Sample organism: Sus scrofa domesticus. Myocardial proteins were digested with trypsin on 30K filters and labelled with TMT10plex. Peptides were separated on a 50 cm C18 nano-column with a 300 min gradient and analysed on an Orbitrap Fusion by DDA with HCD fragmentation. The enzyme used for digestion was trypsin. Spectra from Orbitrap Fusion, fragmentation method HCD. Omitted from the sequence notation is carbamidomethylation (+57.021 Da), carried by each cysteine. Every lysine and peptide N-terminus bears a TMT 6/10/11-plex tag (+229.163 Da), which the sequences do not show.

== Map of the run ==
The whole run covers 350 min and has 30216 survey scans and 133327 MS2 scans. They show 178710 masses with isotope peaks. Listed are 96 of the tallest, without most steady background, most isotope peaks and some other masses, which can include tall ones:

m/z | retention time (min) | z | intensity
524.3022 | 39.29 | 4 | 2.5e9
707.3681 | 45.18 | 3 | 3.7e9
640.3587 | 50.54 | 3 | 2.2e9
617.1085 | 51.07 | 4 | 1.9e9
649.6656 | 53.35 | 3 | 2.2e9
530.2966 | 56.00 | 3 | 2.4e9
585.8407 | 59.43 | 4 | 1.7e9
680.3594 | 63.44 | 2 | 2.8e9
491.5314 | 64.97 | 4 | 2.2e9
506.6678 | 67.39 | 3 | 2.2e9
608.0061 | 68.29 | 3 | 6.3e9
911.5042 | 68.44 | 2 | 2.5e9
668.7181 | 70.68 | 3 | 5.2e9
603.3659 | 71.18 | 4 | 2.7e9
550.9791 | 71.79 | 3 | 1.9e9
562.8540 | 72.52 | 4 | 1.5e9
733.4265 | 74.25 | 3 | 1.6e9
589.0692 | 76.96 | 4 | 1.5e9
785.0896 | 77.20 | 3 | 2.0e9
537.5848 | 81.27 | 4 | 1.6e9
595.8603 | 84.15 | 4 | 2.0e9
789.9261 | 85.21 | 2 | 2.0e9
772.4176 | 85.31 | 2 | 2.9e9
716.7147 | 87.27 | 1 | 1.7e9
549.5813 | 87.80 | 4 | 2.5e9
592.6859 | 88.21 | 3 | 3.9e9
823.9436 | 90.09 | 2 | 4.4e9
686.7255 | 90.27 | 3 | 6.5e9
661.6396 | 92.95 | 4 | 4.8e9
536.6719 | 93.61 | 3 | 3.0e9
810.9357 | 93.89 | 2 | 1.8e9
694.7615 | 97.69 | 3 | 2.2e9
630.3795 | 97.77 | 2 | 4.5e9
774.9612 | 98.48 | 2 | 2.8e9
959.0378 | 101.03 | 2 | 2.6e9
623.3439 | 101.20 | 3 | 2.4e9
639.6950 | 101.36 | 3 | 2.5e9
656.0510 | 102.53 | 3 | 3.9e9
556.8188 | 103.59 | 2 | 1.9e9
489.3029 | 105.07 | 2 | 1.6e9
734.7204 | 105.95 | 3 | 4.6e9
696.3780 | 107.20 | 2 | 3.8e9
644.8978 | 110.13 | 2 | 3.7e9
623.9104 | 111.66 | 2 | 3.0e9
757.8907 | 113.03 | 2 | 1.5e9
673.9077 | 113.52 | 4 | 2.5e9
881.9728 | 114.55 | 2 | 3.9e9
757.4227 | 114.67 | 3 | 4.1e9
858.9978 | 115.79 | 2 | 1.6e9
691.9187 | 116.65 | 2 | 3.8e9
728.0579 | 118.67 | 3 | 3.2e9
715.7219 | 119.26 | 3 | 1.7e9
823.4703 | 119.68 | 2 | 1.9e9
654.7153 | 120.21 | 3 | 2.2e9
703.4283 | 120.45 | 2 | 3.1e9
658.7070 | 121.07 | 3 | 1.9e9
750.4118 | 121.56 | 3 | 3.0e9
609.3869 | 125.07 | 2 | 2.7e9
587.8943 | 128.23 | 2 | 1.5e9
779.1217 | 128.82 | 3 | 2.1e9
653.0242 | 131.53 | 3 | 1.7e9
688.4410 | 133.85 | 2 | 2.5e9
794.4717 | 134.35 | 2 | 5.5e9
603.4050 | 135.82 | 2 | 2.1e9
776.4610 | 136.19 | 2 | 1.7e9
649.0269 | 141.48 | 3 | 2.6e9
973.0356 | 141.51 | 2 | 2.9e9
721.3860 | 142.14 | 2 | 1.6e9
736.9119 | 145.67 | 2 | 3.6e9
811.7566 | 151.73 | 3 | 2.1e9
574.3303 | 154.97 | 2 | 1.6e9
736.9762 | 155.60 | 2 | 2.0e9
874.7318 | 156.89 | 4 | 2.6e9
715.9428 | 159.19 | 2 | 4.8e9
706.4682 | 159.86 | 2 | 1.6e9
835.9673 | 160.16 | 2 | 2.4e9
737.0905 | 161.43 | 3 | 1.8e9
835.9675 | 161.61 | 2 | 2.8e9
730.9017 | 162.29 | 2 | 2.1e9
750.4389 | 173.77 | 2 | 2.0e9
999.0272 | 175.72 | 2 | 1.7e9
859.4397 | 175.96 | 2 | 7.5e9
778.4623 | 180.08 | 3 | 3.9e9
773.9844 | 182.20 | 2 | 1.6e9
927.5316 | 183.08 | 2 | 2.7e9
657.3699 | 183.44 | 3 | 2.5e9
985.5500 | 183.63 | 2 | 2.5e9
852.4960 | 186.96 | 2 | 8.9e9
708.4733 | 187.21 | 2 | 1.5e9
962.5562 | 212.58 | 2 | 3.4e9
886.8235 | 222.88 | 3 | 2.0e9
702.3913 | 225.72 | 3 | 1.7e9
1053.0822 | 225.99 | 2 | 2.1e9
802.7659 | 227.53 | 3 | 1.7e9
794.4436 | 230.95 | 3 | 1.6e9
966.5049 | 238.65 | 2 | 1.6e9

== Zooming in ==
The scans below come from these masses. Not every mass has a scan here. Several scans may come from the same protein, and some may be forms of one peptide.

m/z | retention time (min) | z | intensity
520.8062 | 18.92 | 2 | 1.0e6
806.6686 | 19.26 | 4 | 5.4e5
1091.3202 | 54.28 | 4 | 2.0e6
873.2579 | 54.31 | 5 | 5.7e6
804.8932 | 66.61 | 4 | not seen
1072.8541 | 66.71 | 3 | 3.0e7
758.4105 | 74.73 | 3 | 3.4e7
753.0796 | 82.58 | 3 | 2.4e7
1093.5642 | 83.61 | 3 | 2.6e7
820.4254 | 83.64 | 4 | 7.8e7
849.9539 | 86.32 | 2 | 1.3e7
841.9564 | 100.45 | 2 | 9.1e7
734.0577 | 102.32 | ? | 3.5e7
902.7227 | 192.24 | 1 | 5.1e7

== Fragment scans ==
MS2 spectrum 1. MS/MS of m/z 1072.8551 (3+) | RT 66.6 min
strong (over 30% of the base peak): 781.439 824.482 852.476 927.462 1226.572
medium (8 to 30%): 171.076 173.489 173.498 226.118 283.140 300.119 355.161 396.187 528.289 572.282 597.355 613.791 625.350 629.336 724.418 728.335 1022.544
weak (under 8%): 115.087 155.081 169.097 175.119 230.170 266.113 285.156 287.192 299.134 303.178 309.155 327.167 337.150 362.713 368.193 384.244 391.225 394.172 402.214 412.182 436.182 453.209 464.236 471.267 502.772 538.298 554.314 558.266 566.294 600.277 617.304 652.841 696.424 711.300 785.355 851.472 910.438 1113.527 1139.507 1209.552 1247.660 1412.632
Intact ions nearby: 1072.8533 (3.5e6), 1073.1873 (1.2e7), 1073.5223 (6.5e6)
Peak assignments: y1+ +R (175.119), y3+ +GA (303.178), y5+ +PA (471.267), y6+ +G (528.289), y7+ +T (629.336), y10+ +P[+15.9949]GQ (927.462), y10++ (464.236), y12+ +GE (1113.527), y13+ +P[+15.9949] (1226.572), y13++ (613.791), y15+ +GE (1412.632), b1+ +G (287.192), b2+ +P (384.244), b4+ +P[+15.9949]G (554.314), b5+ +A (625.350), b6+ +V (724.418), b7+ +G (781.439), b8+ +A (852.476), b10+ +P[+15.9949]G (1022.544), b12+ +PQ (1247.660), y10-NH3+ (910.438), y13-NH3+ (1209.552), a5+ (597.355), a6+ (696.424), a8+ (824.482), int(GP) (155.081), int(PA) (169.097), int(P[+15.9949]G) (171.076), int(PQ) (226.118), int(GPQ) (283.140), int(GAVG) (285.156), int(P[+15.9949]GQ) (299.134), int(GEP[+15.9949]) (300.119), int(TGPA) (327.167), int(PAGE) (355.161), int(P[+15.9949]GPQ) (396.187), int(P[+15.9949]GPQG) (453.209), int(PQGFQ) (558.266), int(P[+15.9949]GPQGF) (600.277), cleaved tag (230.170)
Peptide: GPP[+15.9949]GAVGAP[+15.9949]GPQGFQGPAGEP[+15.9949]GEP[+15.9949]GQTGPAGAR - more likely than not, 70%

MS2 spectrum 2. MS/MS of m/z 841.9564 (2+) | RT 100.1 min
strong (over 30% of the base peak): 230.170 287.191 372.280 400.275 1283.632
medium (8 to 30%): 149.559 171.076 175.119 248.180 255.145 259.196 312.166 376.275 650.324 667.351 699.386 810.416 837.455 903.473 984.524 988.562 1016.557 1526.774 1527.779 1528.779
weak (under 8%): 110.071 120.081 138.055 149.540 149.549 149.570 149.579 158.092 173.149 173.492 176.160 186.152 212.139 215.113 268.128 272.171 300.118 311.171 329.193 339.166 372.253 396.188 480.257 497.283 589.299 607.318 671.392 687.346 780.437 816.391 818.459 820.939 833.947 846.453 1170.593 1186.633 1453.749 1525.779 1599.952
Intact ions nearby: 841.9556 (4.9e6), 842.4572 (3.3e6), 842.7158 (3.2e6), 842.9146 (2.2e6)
Peak assignments: y1+ +R (175.119), y2+ +P (272.171), y3+ +G (329.193), y5+ +PA (497.283), y7+ +P[+15.9949]G (667.351), y8+ +L (780.437), y9+ +G (837.455), y10+ +F (984.524), y12+ +GE (1170.593), y13+ +P[+15.9949] (1283.632), b1+ +G (287.191), b2+ +I (400.275), b5+ +P[+15.9949]GE (699.386), b6+ +F (846.453), b7+ +G (903.473), b8+ +L (1016.557), b10+ +P[+15.9949]G (1186.633), y1-NH3+ (158.092), y2-NH3+ (255.145), y3-NH3+ (312.166), y5-NH3+ (480.257), y7-NH3+ (650.324), a1+ (259.196), a2+ (372.280), a5+ (671.392), a6+ (818.459), a8+ (988.562), int(P[+15.9949]G) (171.076), int(P[+15.9949]GP) (268.128), int(P[+15.9949]GE) (300.118), int(P[+15.9949]GPA) (339.166), int(P[+15.9949]GPAG) (396.188), imm(F) (120.081), cleaved tag (230.170)
Peptide: GIP[+15.9949]GEFGLP[+15.9949]GPAGPR - more likely than not, 75%

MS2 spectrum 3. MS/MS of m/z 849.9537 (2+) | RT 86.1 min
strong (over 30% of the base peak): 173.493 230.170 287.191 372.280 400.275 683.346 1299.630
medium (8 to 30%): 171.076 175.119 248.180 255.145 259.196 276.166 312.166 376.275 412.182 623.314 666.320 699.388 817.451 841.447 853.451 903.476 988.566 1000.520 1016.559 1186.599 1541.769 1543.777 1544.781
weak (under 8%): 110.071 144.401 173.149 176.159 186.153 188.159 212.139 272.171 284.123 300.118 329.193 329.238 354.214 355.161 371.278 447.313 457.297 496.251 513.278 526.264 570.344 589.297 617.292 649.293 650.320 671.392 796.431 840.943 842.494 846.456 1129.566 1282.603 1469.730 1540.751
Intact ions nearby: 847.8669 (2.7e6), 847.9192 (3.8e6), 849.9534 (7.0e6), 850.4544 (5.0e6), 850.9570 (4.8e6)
Peak assignments: y1+ +R (175.119), y2+ +P (272.171), y3+ +G (329.193), y5+ +P[+15.9949]A (513.278), y7+ +P[+15.9949]G (683.346), y8+ +L (796.431), y9+ +G (853.451), y10+ +F (1000.520), y11+ +E (1129.566), y13+ +P[+15.9949]G (1299.630), y13++ (650.320), b1+ +G (287.191), b2+ +I (400.275), b4+ +P[+15.9949]G (570.344), b5+ +E (699.388), b6+ +F (846.456), b7+ +G (903.476), b8+ +L (1016.559), y2-NH3+ (255.145), y3-NH3+ (312.166), y5-NH3+ (496.251), y7-NH3+ (666.320), y13-NH3+ (1282.603), a1+ (259.196), a2+ (372.280), a5+ (671.392), a8+ (988.566), prec-H2O++ (840.943), prec-NH3++ (841.447), int(P[+15.9949]G) (171.076), int(P[+15.9949]GP[+15.9949]) (284.123), int(P[+15.9949]GE) (300.118), int(P[+15.9949]GP[+15.9949]A) (355.161), int(P[+15.9949]GP[+15.9949]AG) (412.182), int(P[+15.9949]GEFGL) (617.292), cleaved tag (230.170)
Peptide: GIP[+15.9949]GEFGLP[+15.9949]GP[+15.9949]AGPR - more likely than not, 75%

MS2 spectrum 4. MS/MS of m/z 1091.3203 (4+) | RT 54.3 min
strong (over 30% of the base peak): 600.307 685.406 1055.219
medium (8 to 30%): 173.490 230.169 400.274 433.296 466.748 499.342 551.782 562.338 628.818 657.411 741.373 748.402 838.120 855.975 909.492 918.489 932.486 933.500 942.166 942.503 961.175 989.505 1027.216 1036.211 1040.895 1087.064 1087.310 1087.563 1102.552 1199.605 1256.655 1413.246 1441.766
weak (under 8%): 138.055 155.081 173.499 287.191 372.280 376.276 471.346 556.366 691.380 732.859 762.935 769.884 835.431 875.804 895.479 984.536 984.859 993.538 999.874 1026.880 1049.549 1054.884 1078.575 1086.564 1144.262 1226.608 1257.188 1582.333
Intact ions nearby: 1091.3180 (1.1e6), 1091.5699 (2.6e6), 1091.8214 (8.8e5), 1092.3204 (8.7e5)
Peak assignments: y1+ +K (376.276), y2+ +G (433.296), y3+ +E (562.338), y4+ +E (691.380), y5+ +G (748.402), y6+ +S (835.431), y7+ +P (932.486), y7++ (466.748), y8+ +G (989.505), y9+ +P[+15.9949] (1102.552), y9++ (551.782), y10+ +P (1199.605), y10++ (600.307), y11++ +G (628.818), y13++ +PQ (741.373), y14++ +G (769.884), b1+ +G (287.191), b2+ +L (400.274), b3+ +V (499.342), b4+ +G (556.366), b5+ +E (685.406), b12++ (762.935), b14++ +GE (855.975), b20+++ (838.120), b21+++ +P[+15.9949] (875.804), b23+++ +GA (918.489), b24+++ +A (942.166), b25+++ +G (961.175), b27+++ +PQ (1036.211), b28++ +G (1582.333), b28+++ (1055.219), b29+++ +P (1087.563), b31+++ +P[+15.9949]G (1144.262), y13-NH3++ (732.859), a2+ (372.280), a3+ (471.346), a5+ (657.411), prec-NH3++++ (1087.064), int(GP) (155.081), cleaved tag (230.169), b24+++ isotope (942.503), prec-NH3++++ isotope (1087.310)
Peptide: GLVGEP[+15.9949]GPAGSKGESGNKGEP[+15.9949]GAAGPQGPP[+15.9949]GPSGEEGK - more likely than not, 65%

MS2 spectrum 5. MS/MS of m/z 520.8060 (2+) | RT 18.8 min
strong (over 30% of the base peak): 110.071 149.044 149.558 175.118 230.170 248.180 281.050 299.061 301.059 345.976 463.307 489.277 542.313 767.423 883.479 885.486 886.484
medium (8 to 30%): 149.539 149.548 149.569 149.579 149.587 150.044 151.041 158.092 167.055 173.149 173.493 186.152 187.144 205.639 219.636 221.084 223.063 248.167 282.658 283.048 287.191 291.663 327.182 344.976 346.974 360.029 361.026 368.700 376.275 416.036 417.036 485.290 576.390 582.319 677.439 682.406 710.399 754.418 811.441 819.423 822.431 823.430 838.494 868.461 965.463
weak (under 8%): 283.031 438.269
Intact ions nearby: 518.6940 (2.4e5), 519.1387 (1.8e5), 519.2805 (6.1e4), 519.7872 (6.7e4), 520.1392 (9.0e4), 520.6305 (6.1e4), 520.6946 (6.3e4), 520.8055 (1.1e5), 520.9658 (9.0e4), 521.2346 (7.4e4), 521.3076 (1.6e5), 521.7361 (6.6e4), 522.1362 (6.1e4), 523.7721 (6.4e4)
Peak assignments: y1+ +R (175.118), y8+ (754.418), b1+ +G (287.191), b3+ +PT (485.290), b4+ +G (542.313), b6+ +PA (710.399), b7+ +G (767.423), y1-NH3+ (158.092), a6+ (682.406), cleaved tag (230.170)
Peptide: GPTGPAGVR - highly likely, 90%

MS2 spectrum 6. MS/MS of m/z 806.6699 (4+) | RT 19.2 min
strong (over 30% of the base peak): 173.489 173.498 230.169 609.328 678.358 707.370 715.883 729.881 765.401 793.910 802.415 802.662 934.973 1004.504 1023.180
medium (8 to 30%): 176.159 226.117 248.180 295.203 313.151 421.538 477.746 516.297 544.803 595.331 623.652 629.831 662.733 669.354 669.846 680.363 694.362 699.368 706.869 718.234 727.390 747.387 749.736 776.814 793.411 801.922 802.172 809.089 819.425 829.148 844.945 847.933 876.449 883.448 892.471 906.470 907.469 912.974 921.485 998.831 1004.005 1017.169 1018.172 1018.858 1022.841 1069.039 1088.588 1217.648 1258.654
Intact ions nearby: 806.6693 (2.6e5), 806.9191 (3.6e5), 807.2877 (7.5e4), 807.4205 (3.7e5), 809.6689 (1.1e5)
Peak assignments: y3++ +GKR (295.203), y8+ (1088.588), y10+ +P[+15.9949]G (1258.654), y10++ (629.831), y11++ +P (678.358), y12++ +G (706.869), y14++ +PQ (819.425), y15++ +G (847.933), y16++ +A (883.448), y19++ +P[+15.9949]GA (1004.005), b6++ (516.297), b7++ +G (544.803), b8+ +E (1217.648), b8++ (609.328), b10++ +P[+15.9949]G (694.362), b11++ +A (729.881), b12++ +A (765.401), b13++ +G (793.910), b15++ +PQ (906.470), b16++ +G (934.973), y11-H2O++ (669.354), y11-NH3++ (669.846), prec-H2O++++ (802.172), prec-NH3++++ (802.415), int(PQ) (226.117), int(P[+15.9949]GAA) (313.151), cleaved tag (230.169), y12++ isotope (707.370), prec-NH3++++ isotope (802.662), y19++ isotope (1004.504)
Peptide: GESGNKGEP[+15.9949]GAAGPQGPP[+15.9949]GPSGEEGKR - more likely than not, 70%

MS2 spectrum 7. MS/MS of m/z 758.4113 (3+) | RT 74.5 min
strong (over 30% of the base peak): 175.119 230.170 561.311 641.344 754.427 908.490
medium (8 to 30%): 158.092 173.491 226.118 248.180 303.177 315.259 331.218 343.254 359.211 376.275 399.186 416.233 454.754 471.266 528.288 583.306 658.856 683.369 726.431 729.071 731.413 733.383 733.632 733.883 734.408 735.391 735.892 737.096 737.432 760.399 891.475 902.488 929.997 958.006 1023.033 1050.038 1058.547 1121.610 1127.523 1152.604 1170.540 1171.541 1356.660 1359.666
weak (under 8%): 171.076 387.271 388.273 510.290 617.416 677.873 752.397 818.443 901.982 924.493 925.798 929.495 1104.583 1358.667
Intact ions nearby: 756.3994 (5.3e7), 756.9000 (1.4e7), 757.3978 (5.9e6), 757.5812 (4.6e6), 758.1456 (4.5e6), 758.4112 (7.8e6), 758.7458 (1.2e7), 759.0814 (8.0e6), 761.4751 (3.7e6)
Peak assignments: y1+ +R (175.119), y3+ +GA (303.177), y5+ +PA (471.266), y6+ +G (528.288), y10+ (908.490), y10++ (454.754), y12+ +GR (1121.610), y12++ (561.311), y16++ (760.399), y20++ (929.495), y21++ +G (958.006), b1+ +E (359.211), b2+ +G (416.233), b5+ +PAG (641.344), b6+ +L (754.427), b8+ +P[+15.9949]G (924.493), b10+ +ID (1152.604), b12++ +GR (683.369), b17++ (901.982), y1-NH3+ (158.092), y10-NH3+ (891.475), y12-NH3+ (1104.583), a1+ (331.218), a6+ (726.431), prec-H2O+++ (752.397), int(P[+15.9949]G) (171.076), int(GPA) (226.118), int(P[+15.9949]GID) (399.186), cleaved tag (230.170), b17++ isotope (902.488), y20++ isotope (929.997)
Peptide: EGPAGLP[+15.9949]GIDGRP[+15.9949]GPIGPAGAR - more likely than not, 70%

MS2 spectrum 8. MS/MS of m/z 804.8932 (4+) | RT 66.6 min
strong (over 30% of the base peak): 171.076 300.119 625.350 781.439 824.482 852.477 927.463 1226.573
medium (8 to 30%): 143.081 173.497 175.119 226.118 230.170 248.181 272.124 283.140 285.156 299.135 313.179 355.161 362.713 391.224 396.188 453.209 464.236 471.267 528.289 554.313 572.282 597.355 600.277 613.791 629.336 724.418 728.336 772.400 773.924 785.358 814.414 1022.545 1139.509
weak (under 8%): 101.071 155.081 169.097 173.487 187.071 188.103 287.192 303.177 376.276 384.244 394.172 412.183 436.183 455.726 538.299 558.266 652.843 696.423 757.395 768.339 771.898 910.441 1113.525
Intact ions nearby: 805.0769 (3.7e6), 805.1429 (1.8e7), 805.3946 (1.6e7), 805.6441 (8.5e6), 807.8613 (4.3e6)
Peak assignments: y1+ +R (175.119), y3+ +GA (303.177), y5+ +PA (471.267), y6+ +G (528.289), y7+ +T (629.336), y8+ +Q (757.395), y9+ +G (814.414), y10+ +P[+15.9949] (927.463), y10++ (464.236), y12+ +GE (1113.525), y13+ +P[+15.9949] (1226.573), y13++ (613.791), b1+ +G (287.192), b2+ +P (384.244), b4+ +P[+15.9949]G (554.313), b5+ +A (625.350), b6+ +V (724.418), b7+ +G (781.439), b8+ +A (852.477), b10+ +P[+15.9949]G (1022.545), y10-NH3+ (910.441), y10-NH3++ (455.726), a5+ (597.355), a6+ (696.423), a8+ (824.482), int(P[+15.9949]G-CO) (143.081), int(GP) (155.081), int(PA) (169.097), int(P[+15.9949]G) (171.076), int(GE) (187.071), int(PQ) (226.118), int(GPQ) (283.140), int(GAVG) (285.156), int(P[+15.9949]GQ) (299.135), int(GEP[+15.9949]) (300.119), int(PAGE) (355.161), int(P[+15.9949]GPQ) (396.188), int(P[+15.9949]GPQG) (453.209), int(PQGFQ) (558.266), int(P[+15.9949]GPQGF) (600.277), imm(Q) (101.071), cleaved tag (230.170)
Peptide: GPP[+15.9949]GAVGAP[+15.9949]GPQGFQGPAGEP[+15.9949]GEP[+15.9949]GQTGPAGAR - more likely than not, 70%

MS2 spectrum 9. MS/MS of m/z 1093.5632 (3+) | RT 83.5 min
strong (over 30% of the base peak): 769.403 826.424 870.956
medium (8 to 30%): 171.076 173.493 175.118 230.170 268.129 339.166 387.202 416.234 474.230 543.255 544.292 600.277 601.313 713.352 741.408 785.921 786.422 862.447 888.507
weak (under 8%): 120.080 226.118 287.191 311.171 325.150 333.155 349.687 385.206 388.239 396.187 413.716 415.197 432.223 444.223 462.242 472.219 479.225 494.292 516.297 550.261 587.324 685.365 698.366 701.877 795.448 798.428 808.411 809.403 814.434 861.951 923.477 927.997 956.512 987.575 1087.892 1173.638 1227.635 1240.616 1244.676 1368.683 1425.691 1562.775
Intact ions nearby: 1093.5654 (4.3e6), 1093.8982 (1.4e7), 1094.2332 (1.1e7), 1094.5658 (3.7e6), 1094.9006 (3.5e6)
Peak assignments: y1+ +R (175.118), y4+ +P[+15.9949]GE (474.230), y6+ +GK (888.507), y7+ +V (987.575), y7++ (494.292), y9+ +GE (1173.638), y9++ (587.324), y10+ +A (1244.676), y12++ +GT (701.877), y14++ +PA (785.921), y15++ +G (814.434), y16++ +P[+15.9949] (870.956), b1+ +G (287.191), b2+ +E (416.234), b3+ +Q (544.292), b4+ +G (601.313), b5+ +P (698.366), b6+ +A (769.403), b7+ +G (826.424), b8+ +P (923.477), b11+ +P[+15.9949]GF (1240.616), b12+ +Q (1368.683), b13+ +G (1425.691), y16-H2O++ (861.951), y16-NH3++ (862.447), b7-H2O+ (808.411), b7-NH3+ (809.403), a2+ (388.239), a3+ (516.297), a6+ (741.408), a7+ (798.428), prec-NH3+++ (1087.892), int(P[+15.9949]G) (171.076), int(GPA) (226.118), int(GPP[+15.9949]) (268.129), int(GPP[+15.9949]G) (325.150), int(GFQ) (333.155), int(AGPP[+15.9949]) (339.166), int(P[+15.9949]GPAG) (396.187), int(PP[+15.9949]GF) (415.197), int(PP[+15.9949]GFQ) (543.255), int(PP[+15.9949]GFQG) (600.277), imm(F) (120.080), cleaved tag (230.170), y14++ isotope (786.422)
Peptide: GEQGPAGPP[+15.9949]GFQGLP[+15.9949]GPAGTAGEVGKP[+15.9949]GER - more likely than not, 70%

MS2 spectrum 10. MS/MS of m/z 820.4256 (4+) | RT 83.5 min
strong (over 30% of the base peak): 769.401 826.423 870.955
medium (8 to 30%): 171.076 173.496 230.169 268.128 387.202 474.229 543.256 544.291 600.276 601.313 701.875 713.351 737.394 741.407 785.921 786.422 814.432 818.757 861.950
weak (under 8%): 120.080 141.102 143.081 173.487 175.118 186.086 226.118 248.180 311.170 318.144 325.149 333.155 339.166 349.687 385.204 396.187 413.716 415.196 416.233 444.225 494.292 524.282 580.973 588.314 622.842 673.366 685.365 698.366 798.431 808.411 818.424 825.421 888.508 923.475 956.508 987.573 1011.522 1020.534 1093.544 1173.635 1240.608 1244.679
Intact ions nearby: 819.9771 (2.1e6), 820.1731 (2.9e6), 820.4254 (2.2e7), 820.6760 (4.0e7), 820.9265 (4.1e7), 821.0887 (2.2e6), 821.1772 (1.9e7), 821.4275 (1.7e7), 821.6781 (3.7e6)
Peak assignments: y1+ +R (175.118), y4+ +P[+15.9949]GE (474.229), y6+ +GK (888.508), y7+ +V (987.573), y7++ (494.292), y9+ +GE (1173.635), y10+ +A (1244.679), y10++ (622.842), y11++ +T (673.366), y12++ +G (701.875), y13++ +A (737.394), y14++ +P (785.921), y14+++ (524.282), y15++ +G (814.432), y16++ +P[+15.9949] (870.955), y16+++ (580.973), y23+++ (818.424), b2+ +GE (416.233), b3+ +Q (544.291), b4+ +G (601.313), b5+ +P (698.366), b6+ +A (769.401), b7+ +G (826.423), b8+ +P (923.475), b10+ +P[+15.9949]G (1093.544), b11+ +F (1240.608), y16-H2O++ (861.950), y19-NH3++ (1011.522), b7-H2O+ (808.411), a6+ (741.407), a7+ (798.431), int(P[+15.9949]G-CO) (143.081), int(P[+15.9949]G) (171.076), int(QG) (186.086), int(GPA) (226.118), int(GPP[+15.9949]) (268.128), int(P[+15.9949]GF) (318.144), int(GPP[+15.9949]G) (325.149), int(GFQ) (333.155), int(AGPP[+15.9949]) (339.166), int(P[+15.9949]GPAG) (396.187), int(PP[+15.9949]GF) (415.196), int(PP[+15.9949]GFQ) (543.256), int(PP[+15.9949]GFQG) (600.276), imm(F) (120.080), cleaved tag (230.169), y14++ isotope (786.422)
Peptide: GEQGPAGPP[+15.9949]GFQGLP[+15.9949]GPAGTAGEVGKP[+15.9949]GER - more likely than not, 70%

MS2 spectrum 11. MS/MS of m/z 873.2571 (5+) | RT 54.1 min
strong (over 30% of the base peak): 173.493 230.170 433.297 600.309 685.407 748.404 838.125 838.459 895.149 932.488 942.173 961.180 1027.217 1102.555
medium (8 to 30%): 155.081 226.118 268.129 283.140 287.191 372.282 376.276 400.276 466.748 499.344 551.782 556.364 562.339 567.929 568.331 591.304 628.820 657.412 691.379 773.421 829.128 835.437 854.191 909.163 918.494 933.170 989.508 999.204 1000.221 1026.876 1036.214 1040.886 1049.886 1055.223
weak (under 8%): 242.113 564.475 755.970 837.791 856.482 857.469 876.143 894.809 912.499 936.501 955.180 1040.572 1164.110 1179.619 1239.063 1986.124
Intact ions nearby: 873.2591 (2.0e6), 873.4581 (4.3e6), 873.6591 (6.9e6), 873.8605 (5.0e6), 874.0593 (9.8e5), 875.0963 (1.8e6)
Peak assignments: y1+ +K (376.276), y2+ +G (433.297), y3+ +E (562.339), y4+ +E (691.379), y5+ +G (748.404), y6+ +S (835.437), y7+ +P (932.488), y7++ (466.748), y8+ +G (989.508), y9+ +P[+15.9949] (1102.555), y9++ (551.782), y10++ +P (600.309), y11++ +G (628.820), b1+ +G (287.191), b2+ +L (400.276), b3+ +V (499.344), b4+ +G (556.364), b5+ +E (685.407), b20+++ (838.125), b22+++ +P[+15.9949]G (894.809), b23+++ +A (918.494), b24+++ +A (942.173), b25+++ +G (961.180), b27+++ +PQ (1036.214), b28+++ +G (1055.223), y10-H2O++ (591.304), a2+ (372.282), a5+ (657.412), int(GP) (155.081), int(PQ) (226.118), int(P[+15.9949]GA) (242.113), int(P[+15.9949]GP) (268.129), int(GPQ) (283.140), cleaved tag (230.170), b20+++ isotope (838.459)
Peptide: GLVGEP[+15.9949]GPAGSKGESGNKGEP[+15.9949]GAAGPQGPP[+15.9949]GPSGEEGK - about even, 60%

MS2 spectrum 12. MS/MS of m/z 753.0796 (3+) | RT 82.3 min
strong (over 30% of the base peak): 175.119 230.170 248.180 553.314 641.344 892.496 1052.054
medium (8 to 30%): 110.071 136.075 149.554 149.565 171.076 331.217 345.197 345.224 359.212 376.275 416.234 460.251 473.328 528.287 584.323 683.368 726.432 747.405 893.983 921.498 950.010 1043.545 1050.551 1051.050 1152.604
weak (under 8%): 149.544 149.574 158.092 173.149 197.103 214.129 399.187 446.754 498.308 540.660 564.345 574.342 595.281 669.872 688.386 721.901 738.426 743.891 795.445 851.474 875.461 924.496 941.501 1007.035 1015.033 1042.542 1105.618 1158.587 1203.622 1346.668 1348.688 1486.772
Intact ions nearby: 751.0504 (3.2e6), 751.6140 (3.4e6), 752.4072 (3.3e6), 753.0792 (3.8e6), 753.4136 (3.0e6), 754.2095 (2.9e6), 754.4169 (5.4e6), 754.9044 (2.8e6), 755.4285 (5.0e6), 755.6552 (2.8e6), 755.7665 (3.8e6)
Peak assignments: y1+ +R (175.119), y6+ (528.287), y8+ +PI (738.426), y9+ +G (795.445), y10+ +P (892.496), y10++ (446.754), y12+ +GR (1105.618), y12++ (553.314), y20++ (921.498), y21++ +G (950.010), b1+ +E (359.212), b2+ +G (416.234), b4+ +PA (584.323), b5+ +G (641.344), b8+ +LP[+15.9949]G (924.496), b10+ +ID (1152.604), b12++ +GR (683.368), b17++ (893.983), y1-NH3+ (158.092), y13-NH3+ (1203.622), y16-NH3+ (1486.772), y16-NH3++ (743.891), y21-NH3++ (941.501), a1+ (331.217), prec-NH3+++ (747.405), int(P[+15.9949]G) (171.076), int(GR) (214.129), int(P[+15.9949]GID) (399.187), cleaved tag (230.170)
Peptide: EGPAGLP[+15.9949]GIDGRPGPIGPAGAR - more likely than not, 70%

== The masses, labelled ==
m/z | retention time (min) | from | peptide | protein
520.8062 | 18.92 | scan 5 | GPTGPAGVR | COL1A2
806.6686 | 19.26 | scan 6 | GESGNKGEP[+15.9949]GAAGPQGPP[+15.9949]GPSGEEGKR (uncertain) | COL1A2, if the peptide is right
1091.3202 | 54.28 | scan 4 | GLVGEP[+15.9949]GPAGSKGESGNKGEP[+15.9949]GAAGPQGPP[+15.9949]GPSGEEGK (uncertain) | COL1A2, if the peptide is right
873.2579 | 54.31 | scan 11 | GLVGEP[+15.9949]GPAGSKGESGNKGEP[+15.9949]GAAGPQGPP[+15.9949]GPSGEEGK (uncertain) | COL1A2, if the peptide is right
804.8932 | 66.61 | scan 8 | GPP[+15.9949]GAVGAP[+15.9949]GPQGFQGPAGEP[+15.9949]GEP[+15.9949]GQTGPAGAR (uncertain) | COL1A2, if the peptide is right
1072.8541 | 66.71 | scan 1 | GPP[+15.9949]GAVGAP[+15.9949]GPQGFQGPAGEP[+15.9949]GEP[+15.9949]GQTGPAGAR (uncertain) | COL1A2, if the peptide is right
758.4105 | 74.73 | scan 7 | EGPAGLP[+15.9949]GIDGRP[+15.9949]GPIGPAGAR (uncertain) | COL1A2, if the peptide is right
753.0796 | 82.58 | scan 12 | EGPAGLP[+15.9949]GIDGRPGPIGPAGAR (uncertain) | COL1A2, if the peptide is right
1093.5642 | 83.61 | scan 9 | GEQGPAGPP[+15.9949]GFQGLP[+15.9949]GPAGTAGEVGKP[+15.9949]GER (uncertain) | COL1A2, if the peptide is right
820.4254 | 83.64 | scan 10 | GEQGPAGPP[+15.9949]GFQGLP[+15.9949]GPAGTAGEVGKP[+15.9949]GER (uncertain) | COL1A2, if the peptide is right
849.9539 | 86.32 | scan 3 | GIP[+15.9949]GEFGLP[+15.9949]GP[+15.9949]AGPR (uncertain) | COL1A2, if the peptide is right
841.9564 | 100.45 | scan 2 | GIP[+15.9949]GEFGLP[+15.9949]GPAGPR (uncertain) | COL1A2, if the peptide is right
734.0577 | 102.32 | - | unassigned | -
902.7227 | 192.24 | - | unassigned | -